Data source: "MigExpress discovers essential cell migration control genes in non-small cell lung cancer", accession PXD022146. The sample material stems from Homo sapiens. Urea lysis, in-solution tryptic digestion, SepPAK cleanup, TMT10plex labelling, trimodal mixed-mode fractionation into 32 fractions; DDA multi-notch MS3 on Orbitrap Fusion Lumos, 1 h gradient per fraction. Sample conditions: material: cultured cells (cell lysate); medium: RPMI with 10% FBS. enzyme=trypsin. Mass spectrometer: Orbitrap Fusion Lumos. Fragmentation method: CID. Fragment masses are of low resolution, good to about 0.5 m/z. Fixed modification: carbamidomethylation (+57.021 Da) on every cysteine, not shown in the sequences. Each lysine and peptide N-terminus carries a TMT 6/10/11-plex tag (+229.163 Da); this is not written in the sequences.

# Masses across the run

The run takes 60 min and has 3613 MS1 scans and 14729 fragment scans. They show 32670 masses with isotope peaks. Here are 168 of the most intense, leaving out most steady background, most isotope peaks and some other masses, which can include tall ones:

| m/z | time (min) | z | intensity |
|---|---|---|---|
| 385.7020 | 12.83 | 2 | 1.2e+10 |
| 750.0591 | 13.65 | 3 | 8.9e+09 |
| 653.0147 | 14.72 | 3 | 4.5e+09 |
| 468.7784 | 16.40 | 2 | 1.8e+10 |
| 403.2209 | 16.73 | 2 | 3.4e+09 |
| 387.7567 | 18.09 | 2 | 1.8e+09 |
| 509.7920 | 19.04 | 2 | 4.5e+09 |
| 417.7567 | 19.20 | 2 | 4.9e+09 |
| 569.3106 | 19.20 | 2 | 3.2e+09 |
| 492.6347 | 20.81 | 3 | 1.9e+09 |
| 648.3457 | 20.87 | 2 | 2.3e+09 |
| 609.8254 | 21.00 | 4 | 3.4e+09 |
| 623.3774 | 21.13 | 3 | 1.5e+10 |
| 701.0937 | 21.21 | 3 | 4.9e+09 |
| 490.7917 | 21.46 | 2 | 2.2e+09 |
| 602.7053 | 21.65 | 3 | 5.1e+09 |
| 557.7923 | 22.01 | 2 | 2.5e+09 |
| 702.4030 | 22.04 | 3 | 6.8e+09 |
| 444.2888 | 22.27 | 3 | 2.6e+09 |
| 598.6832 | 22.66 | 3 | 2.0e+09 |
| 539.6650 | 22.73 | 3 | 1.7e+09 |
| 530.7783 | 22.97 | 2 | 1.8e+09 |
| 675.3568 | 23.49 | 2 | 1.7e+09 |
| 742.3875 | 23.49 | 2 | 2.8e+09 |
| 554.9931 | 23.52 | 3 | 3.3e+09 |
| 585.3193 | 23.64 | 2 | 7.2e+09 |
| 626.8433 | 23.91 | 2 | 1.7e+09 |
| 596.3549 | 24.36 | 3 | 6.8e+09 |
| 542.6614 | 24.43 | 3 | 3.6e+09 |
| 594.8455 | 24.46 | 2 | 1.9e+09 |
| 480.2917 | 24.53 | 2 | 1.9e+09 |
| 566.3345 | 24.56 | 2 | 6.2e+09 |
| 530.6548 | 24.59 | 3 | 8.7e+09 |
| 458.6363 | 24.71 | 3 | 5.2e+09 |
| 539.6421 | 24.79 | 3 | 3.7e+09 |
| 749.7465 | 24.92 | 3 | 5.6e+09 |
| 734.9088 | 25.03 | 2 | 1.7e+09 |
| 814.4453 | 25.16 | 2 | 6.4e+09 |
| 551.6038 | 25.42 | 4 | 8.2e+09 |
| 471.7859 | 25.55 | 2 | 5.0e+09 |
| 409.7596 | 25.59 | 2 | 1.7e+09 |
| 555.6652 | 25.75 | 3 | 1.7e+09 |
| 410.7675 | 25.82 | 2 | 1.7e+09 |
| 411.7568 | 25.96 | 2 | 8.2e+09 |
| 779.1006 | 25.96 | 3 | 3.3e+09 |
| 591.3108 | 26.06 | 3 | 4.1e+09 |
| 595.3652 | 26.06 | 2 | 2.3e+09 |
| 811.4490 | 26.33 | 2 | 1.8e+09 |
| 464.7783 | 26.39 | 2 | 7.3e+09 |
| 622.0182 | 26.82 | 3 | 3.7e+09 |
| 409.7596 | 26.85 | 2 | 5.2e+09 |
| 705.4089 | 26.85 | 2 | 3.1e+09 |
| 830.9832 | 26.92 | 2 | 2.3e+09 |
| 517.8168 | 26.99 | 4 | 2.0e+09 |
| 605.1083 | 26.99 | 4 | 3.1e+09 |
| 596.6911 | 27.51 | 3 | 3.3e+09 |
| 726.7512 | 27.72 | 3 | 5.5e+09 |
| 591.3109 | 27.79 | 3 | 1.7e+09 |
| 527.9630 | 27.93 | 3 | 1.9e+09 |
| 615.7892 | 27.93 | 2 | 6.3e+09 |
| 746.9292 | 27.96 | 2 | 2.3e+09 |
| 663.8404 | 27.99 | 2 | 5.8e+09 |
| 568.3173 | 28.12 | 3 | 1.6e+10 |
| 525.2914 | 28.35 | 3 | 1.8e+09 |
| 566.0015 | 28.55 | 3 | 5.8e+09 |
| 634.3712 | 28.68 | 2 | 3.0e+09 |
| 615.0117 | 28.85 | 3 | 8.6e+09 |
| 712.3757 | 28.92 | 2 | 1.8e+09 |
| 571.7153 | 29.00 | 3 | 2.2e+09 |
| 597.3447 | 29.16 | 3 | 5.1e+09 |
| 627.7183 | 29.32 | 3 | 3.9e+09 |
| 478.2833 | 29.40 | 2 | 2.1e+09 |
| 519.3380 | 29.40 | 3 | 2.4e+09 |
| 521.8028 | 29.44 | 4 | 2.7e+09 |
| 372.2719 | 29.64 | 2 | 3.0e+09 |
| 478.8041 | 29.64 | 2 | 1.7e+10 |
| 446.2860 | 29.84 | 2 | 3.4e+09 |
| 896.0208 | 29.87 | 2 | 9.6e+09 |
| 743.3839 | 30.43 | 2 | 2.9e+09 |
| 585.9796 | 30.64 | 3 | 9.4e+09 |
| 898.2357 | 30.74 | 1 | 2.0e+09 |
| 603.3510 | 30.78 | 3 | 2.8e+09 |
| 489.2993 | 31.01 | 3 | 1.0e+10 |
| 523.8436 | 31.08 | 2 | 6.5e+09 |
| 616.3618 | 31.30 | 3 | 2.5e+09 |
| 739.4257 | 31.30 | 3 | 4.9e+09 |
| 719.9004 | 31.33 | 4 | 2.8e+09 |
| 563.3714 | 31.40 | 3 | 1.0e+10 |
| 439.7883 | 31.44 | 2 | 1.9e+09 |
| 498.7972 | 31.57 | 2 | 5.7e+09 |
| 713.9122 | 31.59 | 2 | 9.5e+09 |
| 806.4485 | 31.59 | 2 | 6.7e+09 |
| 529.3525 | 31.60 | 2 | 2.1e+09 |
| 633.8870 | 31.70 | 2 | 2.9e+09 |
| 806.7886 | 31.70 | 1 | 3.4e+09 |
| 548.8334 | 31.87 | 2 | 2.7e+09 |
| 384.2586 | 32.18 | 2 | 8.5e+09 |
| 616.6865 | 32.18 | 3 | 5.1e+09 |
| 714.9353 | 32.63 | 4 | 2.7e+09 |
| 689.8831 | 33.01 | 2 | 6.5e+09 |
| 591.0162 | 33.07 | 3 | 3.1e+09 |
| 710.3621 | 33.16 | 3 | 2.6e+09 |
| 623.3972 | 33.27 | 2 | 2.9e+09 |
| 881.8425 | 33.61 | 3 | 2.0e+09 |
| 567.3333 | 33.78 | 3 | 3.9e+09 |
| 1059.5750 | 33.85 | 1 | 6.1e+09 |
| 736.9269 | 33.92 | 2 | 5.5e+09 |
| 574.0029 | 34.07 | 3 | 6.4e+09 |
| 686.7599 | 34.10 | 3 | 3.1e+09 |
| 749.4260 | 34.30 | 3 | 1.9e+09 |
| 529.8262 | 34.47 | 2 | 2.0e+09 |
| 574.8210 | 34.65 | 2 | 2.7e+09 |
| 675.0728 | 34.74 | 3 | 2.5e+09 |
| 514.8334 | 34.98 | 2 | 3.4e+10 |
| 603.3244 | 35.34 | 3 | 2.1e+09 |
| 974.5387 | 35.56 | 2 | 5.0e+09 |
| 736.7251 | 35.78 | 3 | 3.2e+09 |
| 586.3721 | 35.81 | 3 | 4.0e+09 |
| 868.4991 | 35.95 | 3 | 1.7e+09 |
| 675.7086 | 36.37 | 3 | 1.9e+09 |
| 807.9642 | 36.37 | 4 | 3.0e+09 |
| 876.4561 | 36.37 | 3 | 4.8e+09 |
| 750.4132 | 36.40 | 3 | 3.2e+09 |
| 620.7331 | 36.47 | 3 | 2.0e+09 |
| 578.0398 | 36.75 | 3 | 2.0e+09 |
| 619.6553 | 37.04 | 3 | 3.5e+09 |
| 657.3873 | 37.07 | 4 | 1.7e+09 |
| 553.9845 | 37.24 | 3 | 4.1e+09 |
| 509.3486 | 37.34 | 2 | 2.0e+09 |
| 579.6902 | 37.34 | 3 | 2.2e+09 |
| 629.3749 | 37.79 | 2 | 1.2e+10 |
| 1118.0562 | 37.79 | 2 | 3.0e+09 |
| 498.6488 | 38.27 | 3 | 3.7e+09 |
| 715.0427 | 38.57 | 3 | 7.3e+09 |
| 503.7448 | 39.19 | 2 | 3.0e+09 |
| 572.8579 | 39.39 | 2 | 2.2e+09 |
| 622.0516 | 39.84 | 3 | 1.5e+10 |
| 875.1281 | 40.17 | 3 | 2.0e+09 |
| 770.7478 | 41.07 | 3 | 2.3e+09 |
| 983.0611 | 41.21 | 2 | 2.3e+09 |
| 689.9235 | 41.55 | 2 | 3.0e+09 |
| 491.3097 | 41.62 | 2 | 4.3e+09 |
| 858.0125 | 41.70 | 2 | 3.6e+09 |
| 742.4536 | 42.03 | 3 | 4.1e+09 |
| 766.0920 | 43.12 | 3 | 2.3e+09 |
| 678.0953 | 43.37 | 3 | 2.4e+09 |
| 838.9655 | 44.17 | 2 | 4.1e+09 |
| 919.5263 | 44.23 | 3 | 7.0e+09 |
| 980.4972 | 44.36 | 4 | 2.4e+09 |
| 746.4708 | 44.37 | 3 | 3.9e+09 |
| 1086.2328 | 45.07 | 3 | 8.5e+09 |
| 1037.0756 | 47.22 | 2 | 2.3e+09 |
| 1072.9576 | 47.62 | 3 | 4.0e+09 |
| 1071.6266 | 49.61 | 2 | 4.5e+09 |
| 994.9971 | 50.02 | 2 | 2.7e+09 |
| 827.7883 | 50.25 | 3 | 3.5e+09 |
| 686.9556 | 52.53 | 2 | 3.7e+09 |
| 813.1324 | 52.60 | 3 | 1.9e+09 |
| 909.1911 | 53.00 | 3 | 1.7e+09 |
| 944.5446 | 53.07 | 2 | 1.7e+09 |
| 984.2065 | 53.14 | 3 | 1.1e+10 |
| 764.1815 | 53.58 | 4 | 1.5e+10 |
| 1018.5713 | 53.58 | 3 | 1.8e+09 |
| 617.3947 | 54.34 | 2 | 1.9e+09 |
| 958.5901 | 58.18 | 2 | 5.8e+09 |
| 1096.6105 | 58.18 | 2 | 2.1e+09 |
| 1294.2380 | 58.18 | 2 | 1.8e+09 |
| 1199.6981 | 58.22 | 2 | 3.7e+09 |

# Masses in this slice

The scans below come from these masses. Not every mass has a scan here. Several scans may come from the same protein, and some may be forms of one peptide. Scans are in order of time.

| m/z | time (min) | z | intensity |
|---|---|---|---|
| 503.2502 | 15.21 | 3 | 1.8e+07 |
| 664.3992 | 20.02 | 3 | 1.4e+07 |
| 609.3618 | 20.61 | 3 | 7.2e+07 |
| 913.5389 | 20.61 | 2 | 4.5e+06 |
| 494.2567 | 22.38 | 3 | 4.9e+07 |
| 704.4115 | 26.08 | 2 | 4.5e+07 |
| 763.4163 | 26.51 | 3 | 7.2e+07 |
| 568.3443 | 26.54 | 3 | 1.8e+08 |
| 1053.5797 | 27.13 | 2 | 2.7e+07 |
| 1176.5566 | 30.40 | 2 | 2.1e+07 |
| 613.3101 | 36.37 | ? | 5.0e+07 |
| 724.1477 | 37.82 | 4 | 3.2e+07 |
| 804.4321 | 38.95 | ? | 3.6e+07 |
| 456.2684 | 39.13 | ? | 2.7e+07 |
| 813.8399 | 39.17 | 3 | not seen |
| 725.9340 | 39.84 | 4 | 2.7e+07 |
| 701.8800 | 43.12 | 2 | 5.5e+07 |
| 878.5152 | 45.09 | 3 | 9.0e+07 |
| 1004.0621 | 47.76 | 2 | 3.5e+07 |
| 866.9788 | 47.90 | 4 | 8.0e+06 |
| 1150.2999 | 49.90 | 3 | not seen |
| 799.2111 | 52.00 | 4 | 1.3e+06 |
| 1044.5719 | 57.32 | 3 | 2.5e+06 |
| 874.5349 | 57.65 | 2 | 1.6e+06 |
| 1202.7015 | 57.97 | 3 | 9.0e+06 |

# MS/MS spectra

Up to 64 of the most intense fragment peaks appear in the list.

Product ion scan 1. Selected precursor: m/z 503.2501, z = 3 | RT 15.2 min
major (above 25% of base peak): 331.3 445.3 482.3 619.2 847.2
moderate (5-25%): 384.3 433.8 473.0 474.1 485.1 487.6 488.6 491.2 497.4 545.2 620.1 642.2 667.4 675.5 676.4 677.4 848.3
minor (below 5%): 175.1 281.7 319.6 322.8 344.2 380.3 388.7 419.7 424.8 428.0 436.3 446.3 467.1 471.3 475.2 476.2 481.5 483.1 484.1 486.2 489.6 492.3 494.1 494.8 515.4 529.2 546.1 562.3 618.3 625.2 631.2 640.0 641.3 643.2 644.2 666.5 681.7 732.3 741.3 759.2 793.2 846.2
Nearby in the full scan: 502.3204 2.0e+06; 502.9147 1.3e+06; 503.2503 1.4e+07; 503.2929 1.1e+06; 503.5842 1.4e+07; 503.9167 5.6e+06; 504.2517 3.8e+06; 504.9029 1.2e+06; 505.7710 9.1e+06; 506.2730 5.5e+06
Likeliest peptide: NCDLDVACRR [almost certain, 99%]
Peak identities: y1 +R at 175.1; y3 +CR at 491.2; y4++ +A at 281.7; y7++ +LDV at 445.3; b3 +NCD at 619.2; b5 +LD at 847.2; b9++ at 667.4; y4-NH3 at 545.2; y2 or y5++ at 331.3; precursor-H2O+++ at 497.4; y3 iso1 at 492.3; y4-NH3 iso1 at 546.1; b3 iso1 at 620.1; b5 iso1 at 848.3

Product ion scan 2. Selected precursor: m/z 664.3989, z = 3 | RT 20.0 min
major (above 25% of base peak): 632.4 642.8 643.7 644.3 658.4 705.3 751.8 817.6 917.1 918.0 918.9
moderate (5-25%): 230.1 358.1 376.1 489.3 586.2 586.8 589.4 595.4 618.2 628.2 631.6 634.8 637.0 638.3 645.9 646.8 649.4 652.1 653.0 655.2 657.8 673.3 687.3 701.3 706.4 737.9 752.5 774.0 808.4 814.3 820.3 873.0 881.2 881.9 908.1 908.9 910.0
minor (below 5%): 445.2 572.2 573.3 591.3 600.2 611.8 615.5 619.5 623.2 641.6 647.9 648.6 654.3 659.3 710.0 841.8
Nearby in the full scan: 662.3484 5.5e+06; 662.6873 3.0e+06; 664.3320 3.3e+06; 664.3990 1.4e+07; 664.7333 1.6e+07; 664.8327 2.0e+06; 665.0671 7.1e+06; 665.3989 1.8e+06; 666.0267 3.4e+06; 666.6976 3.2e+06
Likeliest peptide: QSQQLKDSELK [almost certain, 99%]
Peak identities: y1 +K at 376.1; y2 +L at 489.3; y3 +E at 618.2; y4 +S at 705.3; y5 +D at 820.3; y6++ +K at 589.4; y7++ +L at 645.9; y8++ +Q at 710.0; y9++ +Q at 774.0; y10++ +S at 817.6; b2 +QS at 445.2; b4 +QQ at 701.3; b5 +L at 814.3; b6++ +K at 586.2; b7++ +D at 643.7; b9++ +SE at 751.8; y3-H2O at 600.2; y7-H2O++ at 637.0; b10++ or y10-H2O++ at 808.4; precursor-H2O+++ at 658.4; y4 iso1 at 706.4

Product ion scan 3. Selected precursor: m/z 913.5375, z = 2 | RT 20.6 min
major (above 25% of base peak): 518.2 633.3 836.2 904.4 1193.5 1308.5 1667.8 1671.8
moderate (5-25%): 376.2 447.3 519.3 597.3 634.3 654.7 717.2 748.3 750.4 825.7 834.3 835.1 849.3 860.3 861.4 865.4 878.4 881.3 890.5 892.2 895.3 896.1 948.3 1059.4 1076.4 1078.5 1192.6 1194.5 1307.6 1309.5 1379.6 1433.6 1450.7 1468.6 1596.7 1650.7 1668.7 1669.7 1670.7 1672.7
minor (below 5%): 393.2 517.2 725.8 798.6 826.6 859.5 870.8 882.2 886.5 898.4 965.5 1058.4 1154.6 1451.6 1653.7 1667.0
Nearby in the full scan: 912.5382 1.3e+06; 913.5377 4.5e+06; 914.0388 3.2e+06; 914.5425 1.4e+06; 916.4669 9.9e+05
Likeliest peptide: YKQSLDDAAK [almost certain, 99%]
Peak identities: y1 +K at 376.2; y2 +A at 447.3; y3 +A at 518.2; y4 +D at 633.3; y5 +D at 748.3; y8 +QSL at 1076.4; b1 +Y at 393.2; b2 +K at 750.4; b3 +Q at 878.4; b4 +S at 965.5; b5 +L at 1078.5; b6 +D at 1193.5; b6++ at 597.3; b7 +D at 1308.5; b7++ at 654.7; b8 +A at 1379.6; b9 +A at 1450.7; b9++ at 725.8; y8-H2O at 1058.4; y8-NH3 at 1059.4; b3-H2O at 860.3; y7 or b4-NH3 at 948.3; precursor-H2O++ at 904.4; y3 iso1 at 519.3; y4 iso1 at 634.3; b6 iso1 at 1194.5; b7 iso1 at 1309.5; b9 iso1 at 1451.6

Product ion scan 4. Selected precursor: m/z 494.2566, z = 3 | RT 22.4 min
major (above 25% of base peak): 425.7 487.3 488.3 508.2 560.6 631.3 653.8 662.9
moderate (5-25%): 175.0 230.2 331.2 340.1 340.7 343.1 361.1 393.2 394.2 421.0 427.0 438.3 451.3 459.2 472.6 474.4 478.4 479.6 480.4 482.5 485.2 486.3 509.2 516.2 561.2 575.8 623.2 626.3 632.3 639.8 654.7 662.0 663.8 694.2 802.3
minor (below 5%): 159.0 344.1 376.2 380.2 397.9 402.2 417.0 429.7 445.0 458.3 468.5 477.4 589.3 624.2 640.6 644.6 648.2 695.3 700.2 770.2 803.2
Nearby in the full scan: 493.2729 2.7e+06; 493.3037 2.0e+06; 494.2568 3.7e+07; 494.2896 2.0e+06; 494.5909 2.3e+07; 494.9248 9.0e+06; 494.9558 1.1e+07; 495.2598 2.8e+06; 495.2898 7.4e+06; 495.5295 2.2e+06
Likeliest peptide: TAGGDRADFWR [almost certain, 99%]
Peak identities: y1 +R at 175.0; y2 +W at 361.1; y3 +F at 508.2; y4 +D at 623.2; y5 +A at 694.2; y6++ +R at 425.7; y10++ at 575.8; b1 +T at 331.2; b2 +A at 402.2; b3 +G at 459.2; b4 +G at 516.2; b5 +D at 631.3; b6++ +R at 394.2; b7++ +A at 429.7; b8++ +D at 487.3; b9++ +F at 560.6; b10++ +W at 653.8; y2-H2O at 343.1; imm W at 159.0; y3 iso1 at 509.2; y4 iso1 at 624.2; b5 iso1 at 632.3; y5 iso1 at 695.3

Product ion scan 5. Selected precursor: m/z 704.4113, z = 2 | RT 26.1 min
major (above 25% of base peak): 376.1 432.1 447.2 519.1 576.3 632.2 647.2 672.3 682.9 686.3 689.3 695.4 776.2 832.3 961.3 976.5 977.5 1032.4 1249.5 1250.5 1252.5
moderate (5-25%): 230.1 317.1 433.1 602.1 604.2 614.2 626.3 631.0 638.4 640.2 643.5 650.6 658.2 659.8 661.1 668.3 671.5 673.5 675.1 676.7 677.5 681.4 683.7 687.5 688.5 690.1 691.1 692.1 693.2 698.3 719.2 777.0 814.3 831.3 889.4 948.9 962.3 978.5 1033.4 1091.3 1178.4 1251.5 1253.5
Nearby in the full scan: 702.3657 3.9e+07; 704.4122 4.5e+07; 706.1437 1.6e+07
Likeliest peptide: SDSLSLEAK [almost certain, 99%]
Peak identities: y1 +K at 376.1; y2 +A at 447.2; y3 +E at 576.3; y4 +L at 689.3; y5 +S at 776.2; y6 +L at 889.4; y7 +S at 976.5; y8 +D at 1091.3; b1 +S at 317.1; b2 +D at 432.1; b3 +S at 519.1; b4 +L at 632.2; b5 +S at 719.2; b6 +L at 832.3; b7 +E at 961.3; b8 +A at 1032.4; y4-NH3 at 672.3; b4-H2O at 614.2; b6-H2O at 814.3; a4 at 604.2; precursor-H2O++ at 695.4; b2 iso1 at 433.1; b7 iso1 at 962.3; y7 iso1 at 977.5; b8 iso1 at 1033.4

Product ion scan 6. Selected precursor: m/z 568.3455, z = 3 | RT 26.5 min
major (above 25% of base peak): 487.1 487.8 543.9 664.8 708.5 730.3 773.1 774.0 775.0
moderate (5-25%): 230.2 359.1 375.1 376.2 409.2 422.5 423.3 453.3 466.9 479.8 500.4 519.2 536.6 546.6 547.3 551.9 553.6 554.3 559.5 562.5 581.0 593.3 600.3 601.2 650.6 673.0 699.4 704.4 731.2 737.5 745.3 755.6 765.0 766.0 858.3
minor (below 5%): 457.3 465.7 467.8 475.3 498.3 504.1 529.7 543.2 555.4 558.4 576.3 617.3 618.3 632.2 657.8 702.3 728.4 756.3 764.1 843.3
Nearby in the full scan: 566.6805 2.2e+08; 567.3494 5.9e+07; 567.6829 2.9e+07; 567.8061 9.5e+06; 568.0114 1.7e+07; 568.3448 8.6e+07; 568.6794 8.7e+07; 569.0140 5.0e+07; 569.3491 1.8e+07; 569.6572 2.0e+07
Likeliest peptide: EKEIQLESLR [highly likely, 90%]
Peak identities: y3 +SLR at 375.1; y4 +E at 504.1; y5 +L at 617.3; y9++ at 673.0; b1 +E at 359.1; b3++ +KE at 423.3; b4++ +I at 479.8; b5++ +Q at 543.9; b7++ +LE at 664.8; b8++ +S at 708.5; b9++ +L at 765.0; b6++ or y5-NH3 at 600.3; b2-NH3 or b8-H2O++ at 699.4; precursor-H2O+++ at 562.5

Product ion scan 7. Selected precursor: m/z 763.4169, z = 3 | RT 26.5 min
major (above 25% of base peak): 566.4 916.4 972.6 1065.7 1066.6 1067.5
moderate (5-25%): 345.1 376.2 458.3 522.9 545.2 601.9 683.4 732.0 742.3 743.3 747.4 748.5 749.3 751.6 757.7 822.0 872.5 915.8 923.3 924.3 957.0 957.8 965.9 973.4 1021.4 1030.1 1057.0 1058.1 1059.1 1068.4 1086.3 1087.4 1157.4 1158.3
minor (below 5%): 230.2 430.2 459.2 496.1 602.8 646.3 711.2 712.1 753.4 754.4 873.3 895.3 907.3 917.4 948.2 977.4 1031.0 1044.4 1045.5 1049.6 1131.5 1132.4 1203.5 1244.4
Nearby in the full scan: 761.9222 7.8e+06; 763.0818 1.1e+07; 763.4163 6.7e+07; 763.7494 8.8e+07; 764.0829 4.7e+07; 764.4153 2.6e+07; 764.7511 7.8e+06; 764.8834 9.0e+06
Likeliest peptide: unidentified

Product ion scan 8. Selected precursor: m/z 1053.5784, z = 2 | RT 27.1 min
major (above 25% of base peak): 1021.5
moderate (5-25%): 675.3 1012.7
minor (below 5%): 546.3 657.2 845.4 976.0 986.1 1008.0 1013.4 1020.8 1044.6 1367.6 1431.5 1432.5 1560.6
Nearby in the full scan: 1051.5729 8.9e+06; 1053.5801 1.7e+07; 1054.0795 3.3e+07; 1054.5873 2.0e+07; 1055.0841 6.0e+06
Likeliest peptide: SCLVRPLM(+15.99)NDEGLK [about even, 60%]
Peak identities: y3 +GLK at 546.3; y4 +E at 675.3; b5 at 845.4; b10 at 1431.5; b11 +E at 1560.6; precursor-H2O++ at 1044.6; b10 iso1 at 1432.5

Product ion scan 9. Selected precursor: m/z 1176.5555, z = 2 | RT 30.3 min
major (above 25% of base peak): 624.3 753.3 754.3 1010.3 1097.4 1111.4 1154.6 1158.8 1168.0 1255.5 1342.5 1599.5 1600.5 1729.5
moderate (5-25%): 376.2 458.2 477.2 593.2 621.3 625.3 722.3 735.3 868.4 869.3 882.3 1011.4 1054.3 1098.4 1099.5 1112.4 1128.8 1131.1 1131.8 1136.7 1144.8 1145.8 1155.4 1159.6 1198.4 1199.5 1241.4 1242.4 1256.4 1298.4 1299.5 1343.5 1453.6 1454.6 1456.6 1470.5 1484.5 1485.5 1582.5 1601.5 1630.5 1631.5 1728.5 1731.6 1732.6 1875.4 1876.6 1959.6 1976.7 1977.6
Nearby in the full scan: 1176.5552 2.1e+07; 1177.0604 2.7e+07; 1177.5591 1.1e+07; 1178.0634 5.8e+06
Likeliest peptide: GGGGYTCQSGSGWDEFTK [almost certain, 99%]
Peak identities: y1 +K at 376.2; y2 +T at 477.2; y3 +F at 624.3; y4 +E at 753.3; y5 +D at 868.4; y6 +W at 1054.3; y7 +G at 1111.4; y8 +S at 1198.4; y9 +G at 1255.5; y10 +S at 1342.5; y11 +Q at 1470.5; y12 +C at 1630.5; y13 +T at 1731.6; b4 at 458.2; b5 +Y at 621.3; b6 +T at 722.3; b7 +C at 882.3; b8 +Q at 1010.3; b9 +S at 1097.4; b10 +G at 1154.6; b11 +S at 1241.4; b12 +G at 1298.4; b13 +W at 1484.5; b14 +D at 1599.5; b15 +E at 1728.5; b17 +FT at 1976.7; y4-H2O at 735.3; y11-NH3 at 1453.6; b14-NH3 at 1582.5; b17-NH3 at 1959.6; a5 at 593.2; a13 at 1456.6; y3 iso1 at 625.3; y4 iso1 at 754.3; y5 iso1 at 869.3; b8 iso1 at 1011.4; b9 iso1 at 1098.4; y7 iso1 at 1112.4; b10 iso1 at 1155.4; y8 iso1 at 1199.5; b11 iso1 at 1242.4; y9 iso1 at 1256.4; b12 iso1 at 1299.5; y10 iso1 at 1343.5; y11-NH3 iso1 at 1454.6; b13 iso1 at 1485.5; b14 iso1 at 1600.5; y12 iso1 at 1631.5; b15 iso1 at 1729.5; y13 iso1 at 1732.6; b17 iso1 at 1977.6

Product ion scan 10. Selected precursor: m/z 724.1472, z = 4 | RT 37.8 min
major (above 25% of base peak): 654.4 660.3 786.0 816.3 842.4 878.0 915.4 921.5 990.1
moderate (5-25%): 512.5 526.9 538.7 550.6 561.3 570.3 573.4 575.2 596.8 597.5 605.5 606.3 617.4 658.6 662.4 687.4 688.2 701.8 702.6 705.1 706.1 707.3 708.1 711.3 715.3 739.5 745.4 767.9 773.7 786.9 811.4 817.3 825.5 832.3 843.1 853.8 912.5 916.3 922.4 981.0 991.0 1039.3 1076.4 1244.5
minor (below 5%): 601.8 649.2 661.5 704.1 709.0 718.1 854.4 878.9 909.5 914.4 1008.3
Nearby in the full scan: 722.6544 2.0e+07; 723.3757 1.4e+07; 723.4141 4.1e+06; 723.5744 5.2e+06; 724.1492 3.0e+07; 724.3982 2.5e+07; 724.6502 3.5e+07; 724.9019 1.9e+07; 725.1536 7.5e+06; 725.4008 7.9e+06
Likeliest peptide: ESELQVHSALLGRPAPFGDVCLLR [almost certain, 99%]
Peak identities: y5 at 660.3; y7 +GD at 832.3; y9 +PF at 1076.4; y9++ at 538.7; y11 +PA at 1244.5; y14++ +LGR at 786.0; y15++ +L at 842.4; y16++ +A at 878.0; y17++ +S at 921.5; y18++ +H at 990.1; y21+++ +LQV at 773.7; b3 +ESE at 575.2; b5 +LQ at 816.3; b6 +V at 915.4; b7++ +H at 526.9; b8++ +S at 570.3; b10++ +AL at 662.4; b13++ +LGR at 825.5; b13+++ at 550.6; b15++ +PA at 909.5; b19+++ at 745.4; y18-H2O++ at 981.0; y4 or b8-H2O++ at 561.3; b4 or b17+++ at 688.2; y5 iso1 at 661.5; b5 iso1 at 817.3; b6 iso1 at 916.3

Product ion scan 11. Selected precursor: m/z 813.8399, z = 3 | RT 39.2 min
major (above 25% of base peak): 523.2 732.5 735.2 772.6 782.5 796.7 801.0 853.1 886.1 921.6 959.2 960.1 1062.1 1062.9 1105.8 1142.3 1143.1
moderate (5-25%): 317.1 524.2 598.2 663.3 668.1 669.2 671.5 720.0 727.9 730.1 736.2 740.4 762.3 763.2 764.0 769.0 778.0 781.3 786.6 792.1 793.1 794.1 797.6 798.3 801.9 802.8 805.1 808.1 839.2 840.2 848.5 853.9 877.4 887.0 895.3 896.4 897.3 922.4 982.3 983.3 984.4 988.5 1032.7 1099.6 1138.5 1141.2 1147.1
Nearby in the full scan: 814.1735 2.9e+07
Likeliest peptide: SPAIAAVGPIKQLPDFK [almost certain, 99%]
Peak identities: y2 +FK at 523.2; y4 +PD at 735.2; y5 +L at 848.5; y9++ at 772.6; y10++ +G at 801.0; y12++ +AV at 886.1; y13++ +A at 921.6; y16++ +PAI at 1062.1; b1 +S at 317.1; b4 +PAI at 598.2; b6 +AA at 740.4; b7 +V at 839.2; b8 +G at 896.4; b11++ +PIK at 732.5; b12++ +Q at 796.7; b13++ +L at 853.1; b15++ +PD at 959.2; b16++ +F at 1032.7; y2 iso1 at 524.2; y4 iso1 at 736.2; b7 iso1 at 840.2

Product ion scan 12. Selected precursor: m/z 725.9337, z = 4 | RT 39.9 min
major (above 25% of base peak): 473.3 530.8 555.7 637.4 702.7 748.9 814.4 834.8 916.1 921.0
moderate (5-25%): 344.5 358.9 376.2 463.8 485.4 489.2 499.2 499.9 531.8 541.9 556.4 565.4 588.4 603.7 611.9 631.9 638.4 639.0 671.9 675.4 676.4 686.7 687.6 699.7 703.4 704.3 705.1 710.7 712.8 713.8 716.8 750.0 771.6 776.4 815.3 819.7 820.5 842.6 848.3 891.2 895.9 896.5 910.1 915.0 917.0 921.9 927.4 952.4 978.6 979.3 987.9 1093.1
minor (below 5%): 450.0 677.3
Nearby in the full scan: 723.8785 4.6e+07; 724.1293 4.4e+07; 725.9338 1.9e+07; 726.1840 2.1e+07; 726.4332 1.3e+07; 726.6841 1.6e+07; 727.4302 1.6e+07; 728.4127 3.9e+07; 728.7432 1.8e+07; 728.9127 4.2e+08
Likeliest peptide: EKPLALYMFSSN(+0.98)DKVIK [almost certain, 98%]
Peak identities: y1 +K at 376.2; y2 +I at 489.2; y3 +V at 588.4; y4++ +K at 473.3; y5++ +D at 530.8; y7++ +SN(+0.98) at 631.9; y8++ +S at 675.4; y9++ +F at 748.9; y10++ +M at 814.4; y11++ +Y at 895.9; y12++ +L at 952.4; y15++ +PLA at 1093.1; y16+++ +K at 848.3; b2++ +EK at 358.9; b4++ +PL at 463.8; b7++ +ALY at 637.4; b9++ +MF at 776.4; b12++ +SSN(+0.98) at 921.0; b13++ +D at 978.6

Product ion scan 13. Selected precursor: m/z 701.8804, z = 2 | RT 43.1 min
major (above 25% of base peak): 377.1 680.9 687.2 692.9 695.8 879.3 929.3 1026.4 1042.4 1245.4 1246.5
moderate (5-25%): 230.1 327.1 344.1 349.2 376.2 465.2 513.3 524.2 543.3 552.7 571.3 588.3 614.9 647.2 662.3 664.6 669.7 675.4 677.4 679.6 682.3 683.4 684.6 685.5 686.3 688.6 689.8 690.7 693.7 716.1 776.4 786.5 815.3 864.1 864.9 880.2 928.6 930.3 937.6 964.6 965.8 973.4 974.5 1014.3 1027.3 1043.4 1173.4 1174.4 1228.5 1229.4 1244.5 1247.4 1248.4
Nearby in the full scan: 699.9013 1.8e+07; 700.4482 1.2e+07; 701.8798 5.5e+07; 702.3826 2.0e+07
Likeliest peptide: FFYQNIWR [almost certain, 99%]
Peak identities: y4 at 588.3; y5 +Q at 716.1; y6 +Y at 879.3; y7 +F at 1026.4; b1 +F at 377.1; b2 +F at 524.2; b3 +Y at 687.2; b4 +Q at 815.3; b5 +N at 929.3; b6 +I at 1042.4; b7 +W at 1228.5; y4-NH3 at 571.3; a1 at 349.2; precursor-H2O++ at 692.9; y6 iso1 at 880.2; b5 iso1 at 930.3; y7 iso1 at 1027.3; b6 iso1 at 1043.4; b7 iso1 at 1229.4

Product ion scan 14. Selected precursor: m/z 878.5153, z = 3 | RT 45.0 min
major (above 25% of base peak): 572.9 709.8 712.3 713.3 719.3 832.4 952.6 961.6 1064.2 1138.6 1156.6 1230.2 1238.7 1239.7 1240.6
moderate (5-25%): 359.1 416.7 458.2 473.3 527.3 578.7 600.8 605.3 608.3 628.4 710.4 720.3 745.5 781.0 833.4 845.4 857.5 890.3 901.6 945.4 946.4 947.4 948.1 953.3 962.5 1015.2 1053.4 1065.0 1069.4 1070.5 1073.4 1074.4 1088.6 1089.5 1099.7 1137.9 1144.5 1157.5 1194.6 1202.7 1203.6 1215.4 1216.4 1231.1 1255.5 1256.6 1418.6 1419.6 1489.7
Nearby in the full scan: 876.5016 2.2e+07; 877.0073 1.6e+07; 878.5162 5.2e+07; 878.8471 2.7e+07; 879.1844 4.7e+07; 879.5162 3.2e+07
Likeliest peptide: EVFNILQAAYVSKPGAQLAR [almost certain, 99%]
Peak identities: y7 at 712.3; y8 +K at 1069.4; y9 +S at 1156.6; y9++ at 578.7; y10 +V at 1255.5; y10++ at 628.4; y11 +Y at 1418.6; y11++ at 709.8; y12 +A at 1489.7; y12++ at 745.5; y13++ +A at 781.0; y14++ +Q at 845.4; y15++ +L at 901.6; y17++ +NI at 1015.2; y18++ +F at 1088.6; b2 +EV at 458.2; b3 +F at 605.3; b4 +N at 719.3; b5 +I at 832.4; b6 +L at 945.4; b7 +Q at 1073.4; b8 +A at 1144.5; b8++ at 572.9; b9 +A at 1215.4; b13++ at 961.6; b18++ at 1194.6; b19++ +A at 1230.2; b13-H2O++ at 952.6; y3 or b1 at 359.1; b17++ or y19++ at 1137.9; y7 iso1 at 713.3; b4 iso1 at 720.3; b5 iso1 at 833.4; b6 iso1 at 946.4; y8 iso1 at 1070.5; b7 iso1 at 1074.4; y9 iso1 at 1157.5; b9 iso1 at 1216.4; y10 iso1 at 1256.6; y11 iso1 at 1419.6

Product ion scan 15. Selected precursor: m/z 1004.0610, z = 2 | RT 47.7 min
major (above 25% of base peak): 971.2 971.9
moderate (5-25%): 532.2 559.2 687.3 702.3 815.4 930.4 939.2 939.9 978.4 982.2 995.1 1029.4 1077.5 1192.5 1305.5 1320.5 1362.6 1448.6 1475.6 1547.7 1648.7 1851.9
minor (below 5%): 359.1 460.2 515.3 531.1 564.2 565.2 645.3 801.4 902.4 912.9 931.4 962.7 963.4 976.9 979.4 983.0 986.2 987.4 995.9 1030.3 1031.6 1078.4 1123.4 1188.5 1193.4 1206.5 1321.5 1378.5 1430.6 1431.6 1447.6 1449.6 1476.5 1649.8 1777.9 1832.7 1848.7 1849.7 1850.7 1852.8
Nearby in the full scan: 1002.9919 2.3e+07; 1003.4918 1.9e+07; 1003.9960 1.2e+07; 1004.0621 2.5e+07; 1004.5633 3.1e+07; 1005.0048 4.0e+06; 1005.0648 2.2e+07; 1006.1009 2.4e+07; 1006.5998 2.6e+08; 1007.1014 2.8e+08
Likeliest peptide: ETVQNEVYLGLPIFR [almost certain, 99%]
Peak identities: y4 at 532.2; y5 +L at 645.3; y6 +G at 702.3; y7 +L at 815.4; y8 +Y at 978.4; y9 +V at 1077.5; y10 +E at 1206.5; y11 +N at 1320.5; y12 +Q at 1448.6; y13 +V at 1547.7; y14 +T at 1648.7; b1 +E at 359.1; b2 +T at 460.2; b3 +V at 559.2; b4 +Q at 687.3; b5 +N at 801.4; b6 +E at 930.4; b7 +V at 1029.4; b8 +Y at 1192.5; b9 +L at 1305.5; b10 +G at 1362.6; b11 +L at 1475.6; b14 +PIF at 1832.7; y10-H2O at 1188.5; y12-H2O at 1430.6; y12-NH3 at 1431.6; a3 at 531.1; a6 at 902.4; a11 at 1447.6; precursor-H2O++ at 995.1; b6 iso1 at 931.4; y8 iso1 at 979.4; b7 iso1 at 1030.3; y9 iso1 at 1078.4; b8 iso1 at 1193.4; y11 iso1 at 1321.5; y12 iso1 at 1449.6; b11 iso1 at 1476.5; y14 iso1 at 1649.8

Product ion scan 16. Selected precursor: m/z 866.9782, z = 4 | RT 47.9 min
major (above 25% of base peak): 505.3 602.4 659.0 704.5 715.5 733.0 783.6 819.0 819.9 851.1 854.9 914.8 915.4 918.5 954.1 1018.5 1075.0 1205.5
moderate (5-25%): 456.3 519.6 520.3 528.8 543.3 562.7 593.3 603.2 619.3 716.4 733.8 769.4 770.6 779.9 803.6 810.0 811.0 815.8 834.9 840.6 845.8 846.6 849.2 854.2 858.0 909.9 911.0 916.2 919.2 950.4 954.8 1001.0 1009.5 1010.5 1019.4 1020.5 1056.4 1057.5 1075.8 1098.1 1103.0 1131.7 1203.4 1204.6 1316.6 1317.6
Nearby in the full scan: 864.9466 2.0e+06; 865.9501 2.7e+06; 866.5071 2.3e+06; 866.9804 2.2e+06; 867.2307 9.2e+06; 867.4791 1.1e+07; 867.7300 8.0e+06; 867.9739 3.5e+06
Likeliest peptide: LISPESTVM(+15.99)LLEAQAATGGIIDPHRNEK [almost certain, 99%]
Peak identities: y2 +EK at 505.3; y3 +N at 619.3; y6 +PHR at 1009.5; y7++ +D at 562.7; y10++ +GII at 704.5; y11++ +G at 733.0; y12++ +T at 783.6; y13++ +A at 819.0; y14++ +A at 854.9; y15++ +Q at 918.5; y16++ +A at 954.1; y17++ +E at 1018.5; y18++ +L at 1075.0; y19++ +L at 1131.7; y20++ +M(+15.99) at 1205.5; b2 +LI at 456.3; b3 +S at 543.3; b5 +PE at 769.4; b8 +STV at 1056.4; b9 +M(+15.99) at 1203.4; b10 +L at 1316.6; b10++ at 659.0; b11++ +L at 715.5; b15++ at 915.4; b16++ +A at 950.4; b17++ +T at 1001.0; b9++ or y3-NH3 at 602.4; b8 iso1 at 1057.5

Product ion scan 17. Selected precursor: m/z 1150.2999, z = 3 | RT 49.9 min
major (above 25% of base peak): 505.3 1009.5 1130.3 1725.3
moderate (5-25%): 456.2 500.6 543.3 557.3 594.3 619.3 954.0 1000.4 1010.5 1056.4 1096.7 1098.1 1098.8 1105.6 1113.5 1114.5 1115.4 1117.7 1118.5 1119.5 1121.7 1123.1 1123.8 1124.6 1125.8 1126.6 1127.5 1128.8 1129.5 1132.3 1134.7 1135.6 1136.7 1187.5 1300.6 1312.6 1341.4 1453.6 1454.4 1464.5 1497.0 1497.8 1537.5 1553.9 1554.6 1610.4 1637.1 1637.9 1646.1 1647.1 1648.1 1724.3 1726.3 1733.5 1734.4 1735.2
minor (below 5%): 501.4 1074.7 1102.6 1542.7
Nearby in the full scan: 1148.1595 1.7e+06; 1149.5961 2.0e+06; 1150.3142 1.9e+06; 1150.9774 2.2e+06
Compared with scan 16, the neutral mass is about 16.01 Da lighter. The peaks in common include that scan's b2, b3, b8, y2, y6 and y16++. Moved by the same mass: scan 16's b9 to 1187.5, b10 to 1300.6.
Likeliest peptide: LISPESTVMLLEAQAATGGIIDPHRNEK [almost certain, 99%]
Peak identities: y2 +EK at 505.3; y6 at 1009.5; y13 at 1637.1; y16++ +AQA at 954.0; y25++ at 1453.6; y26++ +S at 1497.8; y27++ +I at 1553.9; b2 +LI at 456.2; b3 +S at 543.3; b8 at 1056.4; b9 +M at 1187.5; b10 +L at 1300.6; b12 +LE at 1542.7; b27++ at 1537.5; y19-NH3++ or y19-H2O++ at 1123.1; y6 iso1 at 1010.5; y13 iso1 at 1637.9

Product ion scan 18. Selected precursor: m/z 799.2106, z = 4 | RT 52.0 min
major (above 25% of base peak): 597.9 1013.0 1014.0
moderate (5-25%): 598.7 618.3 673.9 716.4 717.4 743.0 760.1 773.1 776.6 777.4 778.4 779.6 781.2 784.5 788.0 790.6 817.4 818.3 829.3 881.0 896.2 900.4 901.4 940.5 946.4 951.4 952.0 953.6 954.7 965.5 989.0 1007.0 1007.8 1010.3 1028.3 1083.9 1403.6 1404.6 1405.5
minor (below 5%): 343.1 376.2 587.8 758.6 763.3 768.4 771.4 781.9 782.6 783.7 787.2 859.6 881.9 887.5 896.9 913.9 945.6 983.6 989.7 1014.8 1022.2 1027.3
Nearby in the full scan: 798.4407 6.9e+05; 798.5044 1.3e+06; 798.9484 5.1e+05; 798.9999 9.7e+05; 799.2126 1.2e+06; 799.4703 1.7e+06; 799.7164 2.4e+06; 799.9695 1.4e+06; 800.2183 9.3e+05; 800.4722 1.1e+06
Likeliest peptide: INAGMLAQFIDKPVCFVGRLEK [almost certain, 99%]
Peak identities: y1 +K at 376.2; y3 +LE at 618.3; y10++ at 717.4; y11++ +K at 896.2; y11+++ at 597.9; y12++ +D at 953.6; y13++ +I at 1010.3; y14++ +F at 1083.9; y21+++ at 951.4; b1 +I at 343.1; b5 at 716.4; b11 at 1403.6; b12++ +K at 881.0; b11 iso1 at 1404.6

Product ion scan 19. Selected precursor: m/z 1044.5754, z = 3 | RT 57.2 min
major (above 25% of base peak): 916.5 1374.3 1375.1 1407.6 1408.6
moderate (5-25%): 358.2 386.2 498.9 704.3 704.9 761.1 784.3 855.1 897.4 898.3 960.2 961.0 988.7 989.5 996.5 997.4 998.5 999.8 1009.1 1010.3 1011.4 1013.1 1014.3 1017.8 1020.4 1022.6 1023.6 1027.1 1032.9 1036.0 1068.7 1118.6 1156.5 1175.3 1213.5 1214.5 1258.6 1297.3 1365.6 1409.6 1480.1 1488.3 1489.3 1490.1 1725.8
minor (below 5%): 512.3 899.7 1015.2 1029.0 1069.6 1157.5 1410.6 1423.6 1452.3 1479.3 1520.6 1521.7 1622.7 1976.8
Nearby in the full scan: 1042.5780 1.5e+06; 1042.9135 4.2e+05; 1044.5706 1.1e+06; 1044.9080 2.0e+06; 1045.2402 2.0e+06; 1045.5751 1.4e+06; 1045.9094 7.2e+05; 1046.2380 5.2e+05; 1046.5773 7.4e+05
Likeliest peptide: GVPGPFLVCGPLSTLPNWMAEFKR [highly likely, 90%]
Peak identities: y9 at 1407.6; y9++ at 704.3; y10 +L at 1520.6; y12++ +ST at 855.1; y15++ +GPL at 988.7; y16++ +C at 1068.7; y22+++ at 916.5; b2 +GV at 386.2; b6 at 784.3; b7 +L at 897.4; b8 +V at 996.5; b9 +C at 1156.5; b10 +G at 1213.5; b23++ at 1479.3; a2 at 358.2; a4 at 512.3; b7 iso1 at 898.3; b8 iso1 at 997.4; b9 iso1 at 1157.5; y10 iso1 at 1521.7

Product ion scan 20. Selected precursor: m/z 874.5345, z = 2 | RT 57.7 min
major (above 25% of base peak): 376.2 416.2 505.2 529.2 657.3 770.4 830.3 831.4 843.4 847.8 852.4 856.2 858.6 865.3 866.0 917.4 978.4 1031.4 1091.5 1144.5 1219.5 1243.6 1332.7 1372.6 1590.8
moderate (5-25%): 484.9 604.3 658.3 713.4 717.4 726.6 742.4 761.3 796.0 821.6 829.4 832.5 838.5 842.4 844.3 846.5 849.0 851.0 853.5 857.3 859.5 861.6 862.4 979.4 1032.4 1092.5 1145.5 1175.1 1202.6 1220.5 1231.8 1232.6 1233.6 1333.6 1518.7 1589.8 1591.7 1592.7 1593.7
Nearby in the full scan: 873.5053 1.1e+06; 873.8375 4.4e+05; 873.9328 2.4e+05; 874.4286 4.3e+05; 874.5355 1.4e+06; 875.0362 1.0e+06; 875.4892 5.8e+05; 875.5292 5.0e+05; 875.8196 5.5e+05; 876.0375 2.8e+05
Likeliest peptide: WLQLFNLVEK [almost certain, 99%]
Peak identities: y1 +K at 376.2; y2 +E at 505.2; y3 +V at 604.3; y4 +L at 717.4; y5 +N at 831.4; y6 +F at 978.4; y7 +L at 1091.5; y8 +Q at 1219.5; y9 +L at 1332.7; b1 +W at 416.2; b2 +L at 529.2; b3 +Q at 657.3; b4 +L at 770.4; b5 +F at 917.4; b6 +N at 1031.4; b7 +L at 1144.5; b8 +V at 1243.6; b9 +E at 1372.6; y8-NH3 at 1202.6; a4 at 742.4; precursor-H2O++ at 865.3; b3 iso1 at 658.3; y5 iso1 at 832.5; y6 iso1 at 979.4; b6 iso1 at 1032.4; y7 iso1 at 1092.5; b7 iso1 at 1145.5; y8 iso1 at 1220.5; y9 iso1 at 1333.6

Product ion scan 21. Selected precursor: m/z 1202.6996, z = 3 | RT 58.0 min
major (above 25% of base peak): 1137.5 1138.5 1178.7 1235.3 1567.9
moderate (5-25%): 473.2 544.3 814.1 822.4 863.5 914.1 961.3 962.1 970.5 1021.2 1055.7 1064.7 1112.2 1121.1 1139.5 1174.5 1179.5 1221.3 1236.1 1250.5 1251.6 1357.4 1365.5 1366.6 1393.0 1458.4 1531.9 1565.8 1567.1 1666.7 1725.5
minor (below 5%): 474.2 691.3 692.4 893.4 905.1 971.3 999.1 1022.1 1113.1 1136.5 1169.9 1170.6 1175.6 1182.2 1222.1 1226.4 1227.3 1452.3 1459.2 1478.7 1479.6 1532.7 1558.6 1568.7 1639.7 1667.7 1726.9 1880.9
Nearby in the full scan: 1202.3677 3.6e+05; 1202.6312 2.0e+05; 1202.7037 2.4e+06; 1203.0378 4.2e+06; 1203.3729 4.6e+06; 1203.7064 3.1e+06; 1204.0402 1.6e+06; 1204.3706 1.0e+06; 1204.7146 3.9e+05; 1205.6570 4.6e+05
Likeliest peptide: VGAFVNKPINQVTLTSLDIPFAMFAPK [almost certain, 99%]
Peak identities: y2 +PK at 473.2; y3 +A at 544.3; y4 +F at 691.3; y5 +M at 822.4; y6 +A at 893.4; y8 +PF at 1137.5; y9 +I at 1250.5; y10 +D at 1365.5; y11 +L at 1478.7; y12 +S at 1565.8; y13 +T at 1666.7; y15 +TL at 1880.9; y22++ at 1452.3; b7 at 1174.5; b11++ at 814.1; b12++ +V at 863.5; b13++ +T at 914.1; b14++ +L at 970.5; b15++ +T at 1021.2; b16++ +S at 1064.7; b17++ +L at 1121.1; b18++ +D at 1178.7; b19++ +I at 1235.3; b21++ +PF at 1357.4; b22++ +A at 1393.0; b23++ +M at 1458.4; b24++ +F at 1531.9; b25++ +A at 1567.9; b13-H2O++ at 905.1; b16-H2O++ at 1055.7; b17-H2O++ at 1112.2; y2 iso1 at 474.2; y8 iso1 at 1138.5; b7 iso1 at 1175.6; y9 iso1 at 1251.6; y10 iso1 at 1366.6; y11 iso1 at 1479.6; y13 iso1 at 1667.7

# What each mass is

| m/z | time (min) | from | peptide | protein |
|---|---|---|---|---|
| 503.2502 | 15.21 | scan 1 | NCDLDVACRR | ALDH3A1 |
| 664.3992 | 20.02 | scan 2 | QSQQLKDSELK | CEP85 |
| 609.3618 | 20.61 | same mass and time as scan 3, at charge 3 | YKQSLDDAAK | DSP |
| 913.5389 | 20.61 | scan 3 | YKQSLDDAAK | DSP |
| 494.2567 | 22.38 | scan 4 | TAGGDRADFWR | TJP1 |
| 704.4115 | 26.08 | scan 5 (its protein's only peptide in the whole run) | SDSLSLEAK | CRYBG3 (rests on one peptide) |
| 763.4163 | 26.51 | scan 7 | no label | - |
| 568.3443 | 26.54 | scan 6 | EKEIQLESLR | CEP85 |
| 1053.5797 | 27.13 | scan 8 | SCLVRPLM(+15.99)NDEGLK (uncertain) | ALDH3A1, if the peptide is right |
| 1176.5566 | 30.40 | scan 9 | GGGGYTCQSGSGWDEFTK | DSP |
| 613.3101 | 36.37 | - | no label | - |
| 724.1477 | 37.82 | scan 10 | ESELQVHSALLGRPAPFGDVCLLR | CEP85 |
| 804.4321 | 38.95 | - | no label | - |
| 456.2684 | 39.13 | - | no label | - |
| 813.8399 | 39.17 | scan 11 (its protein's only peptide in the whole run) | SPAIAAVGPIKQLPDFK | PMPCB (rests on one peptide) |
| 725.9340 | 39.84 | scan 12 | EKPLALYMFSSN(+0.98)DKVIK | ALDH3A1 |
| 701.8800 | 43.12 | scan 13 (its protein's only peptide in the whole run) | FFYQNIWR | SHCBP1 (rests on one peptide) |
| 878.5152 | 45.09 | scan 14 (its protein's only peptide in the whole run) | EVFNILQAAYVSKPGAQLAR | MET (rests on one peptide) |
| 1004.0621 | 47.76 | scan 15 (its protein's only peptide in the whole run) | ETVQNEVYLGLPIFR | YJU2 (rests on one peptide) |
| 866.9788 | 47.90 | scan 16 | LISPESTVM(+15.99)LLEAQAATGGIIDPHRNEK | DSP |
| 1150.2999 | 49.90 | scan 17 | LISPESTVMLLEAQAATGGIIDPHRNEK | DSP |
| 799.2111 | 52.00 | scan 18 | INAGMLAQFIDKPVCFVGRLEK | RPA3 |
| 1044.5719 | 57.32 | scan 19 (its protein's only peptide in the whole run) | GVPGPFLVCGPLSTLPNWMAEFKR | HELLS (rests on one peptide) |
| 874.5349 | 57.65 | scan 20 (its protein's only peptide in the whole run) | WLQLFNLVEK | MPHOSPH9 (rests on one peptide) |
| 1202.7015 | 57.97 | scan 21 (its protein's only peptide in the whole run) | VGAFVNKPINQVTLTSLDIPFAMFAPK | ATG13 (rests on one peptide) |

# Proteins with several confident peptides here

- Scans 1 and 12: 2 peptides of Aldehyde dehydrogenase, dimeric NADP-preferring (ALDH3A1, P30838). These scans cover residues 222-231 and 359-375 of its 453 residues. Scan 8 may belong here too.
- Scans 2, 6 and 10: 3 peptides of Centrosomal protein of 85 kDa (CEP85, Q6P2H3). These scans cover residues 360-383, 495-505 and 529-538 of its 762 residues.
- Scans 3, 9, 16 and 17: 3 peptides of Desmoplakin (DSP, P15924). These scans cover residues 168-185, 1465-1474 and 2039-2066 of its 2871 residues.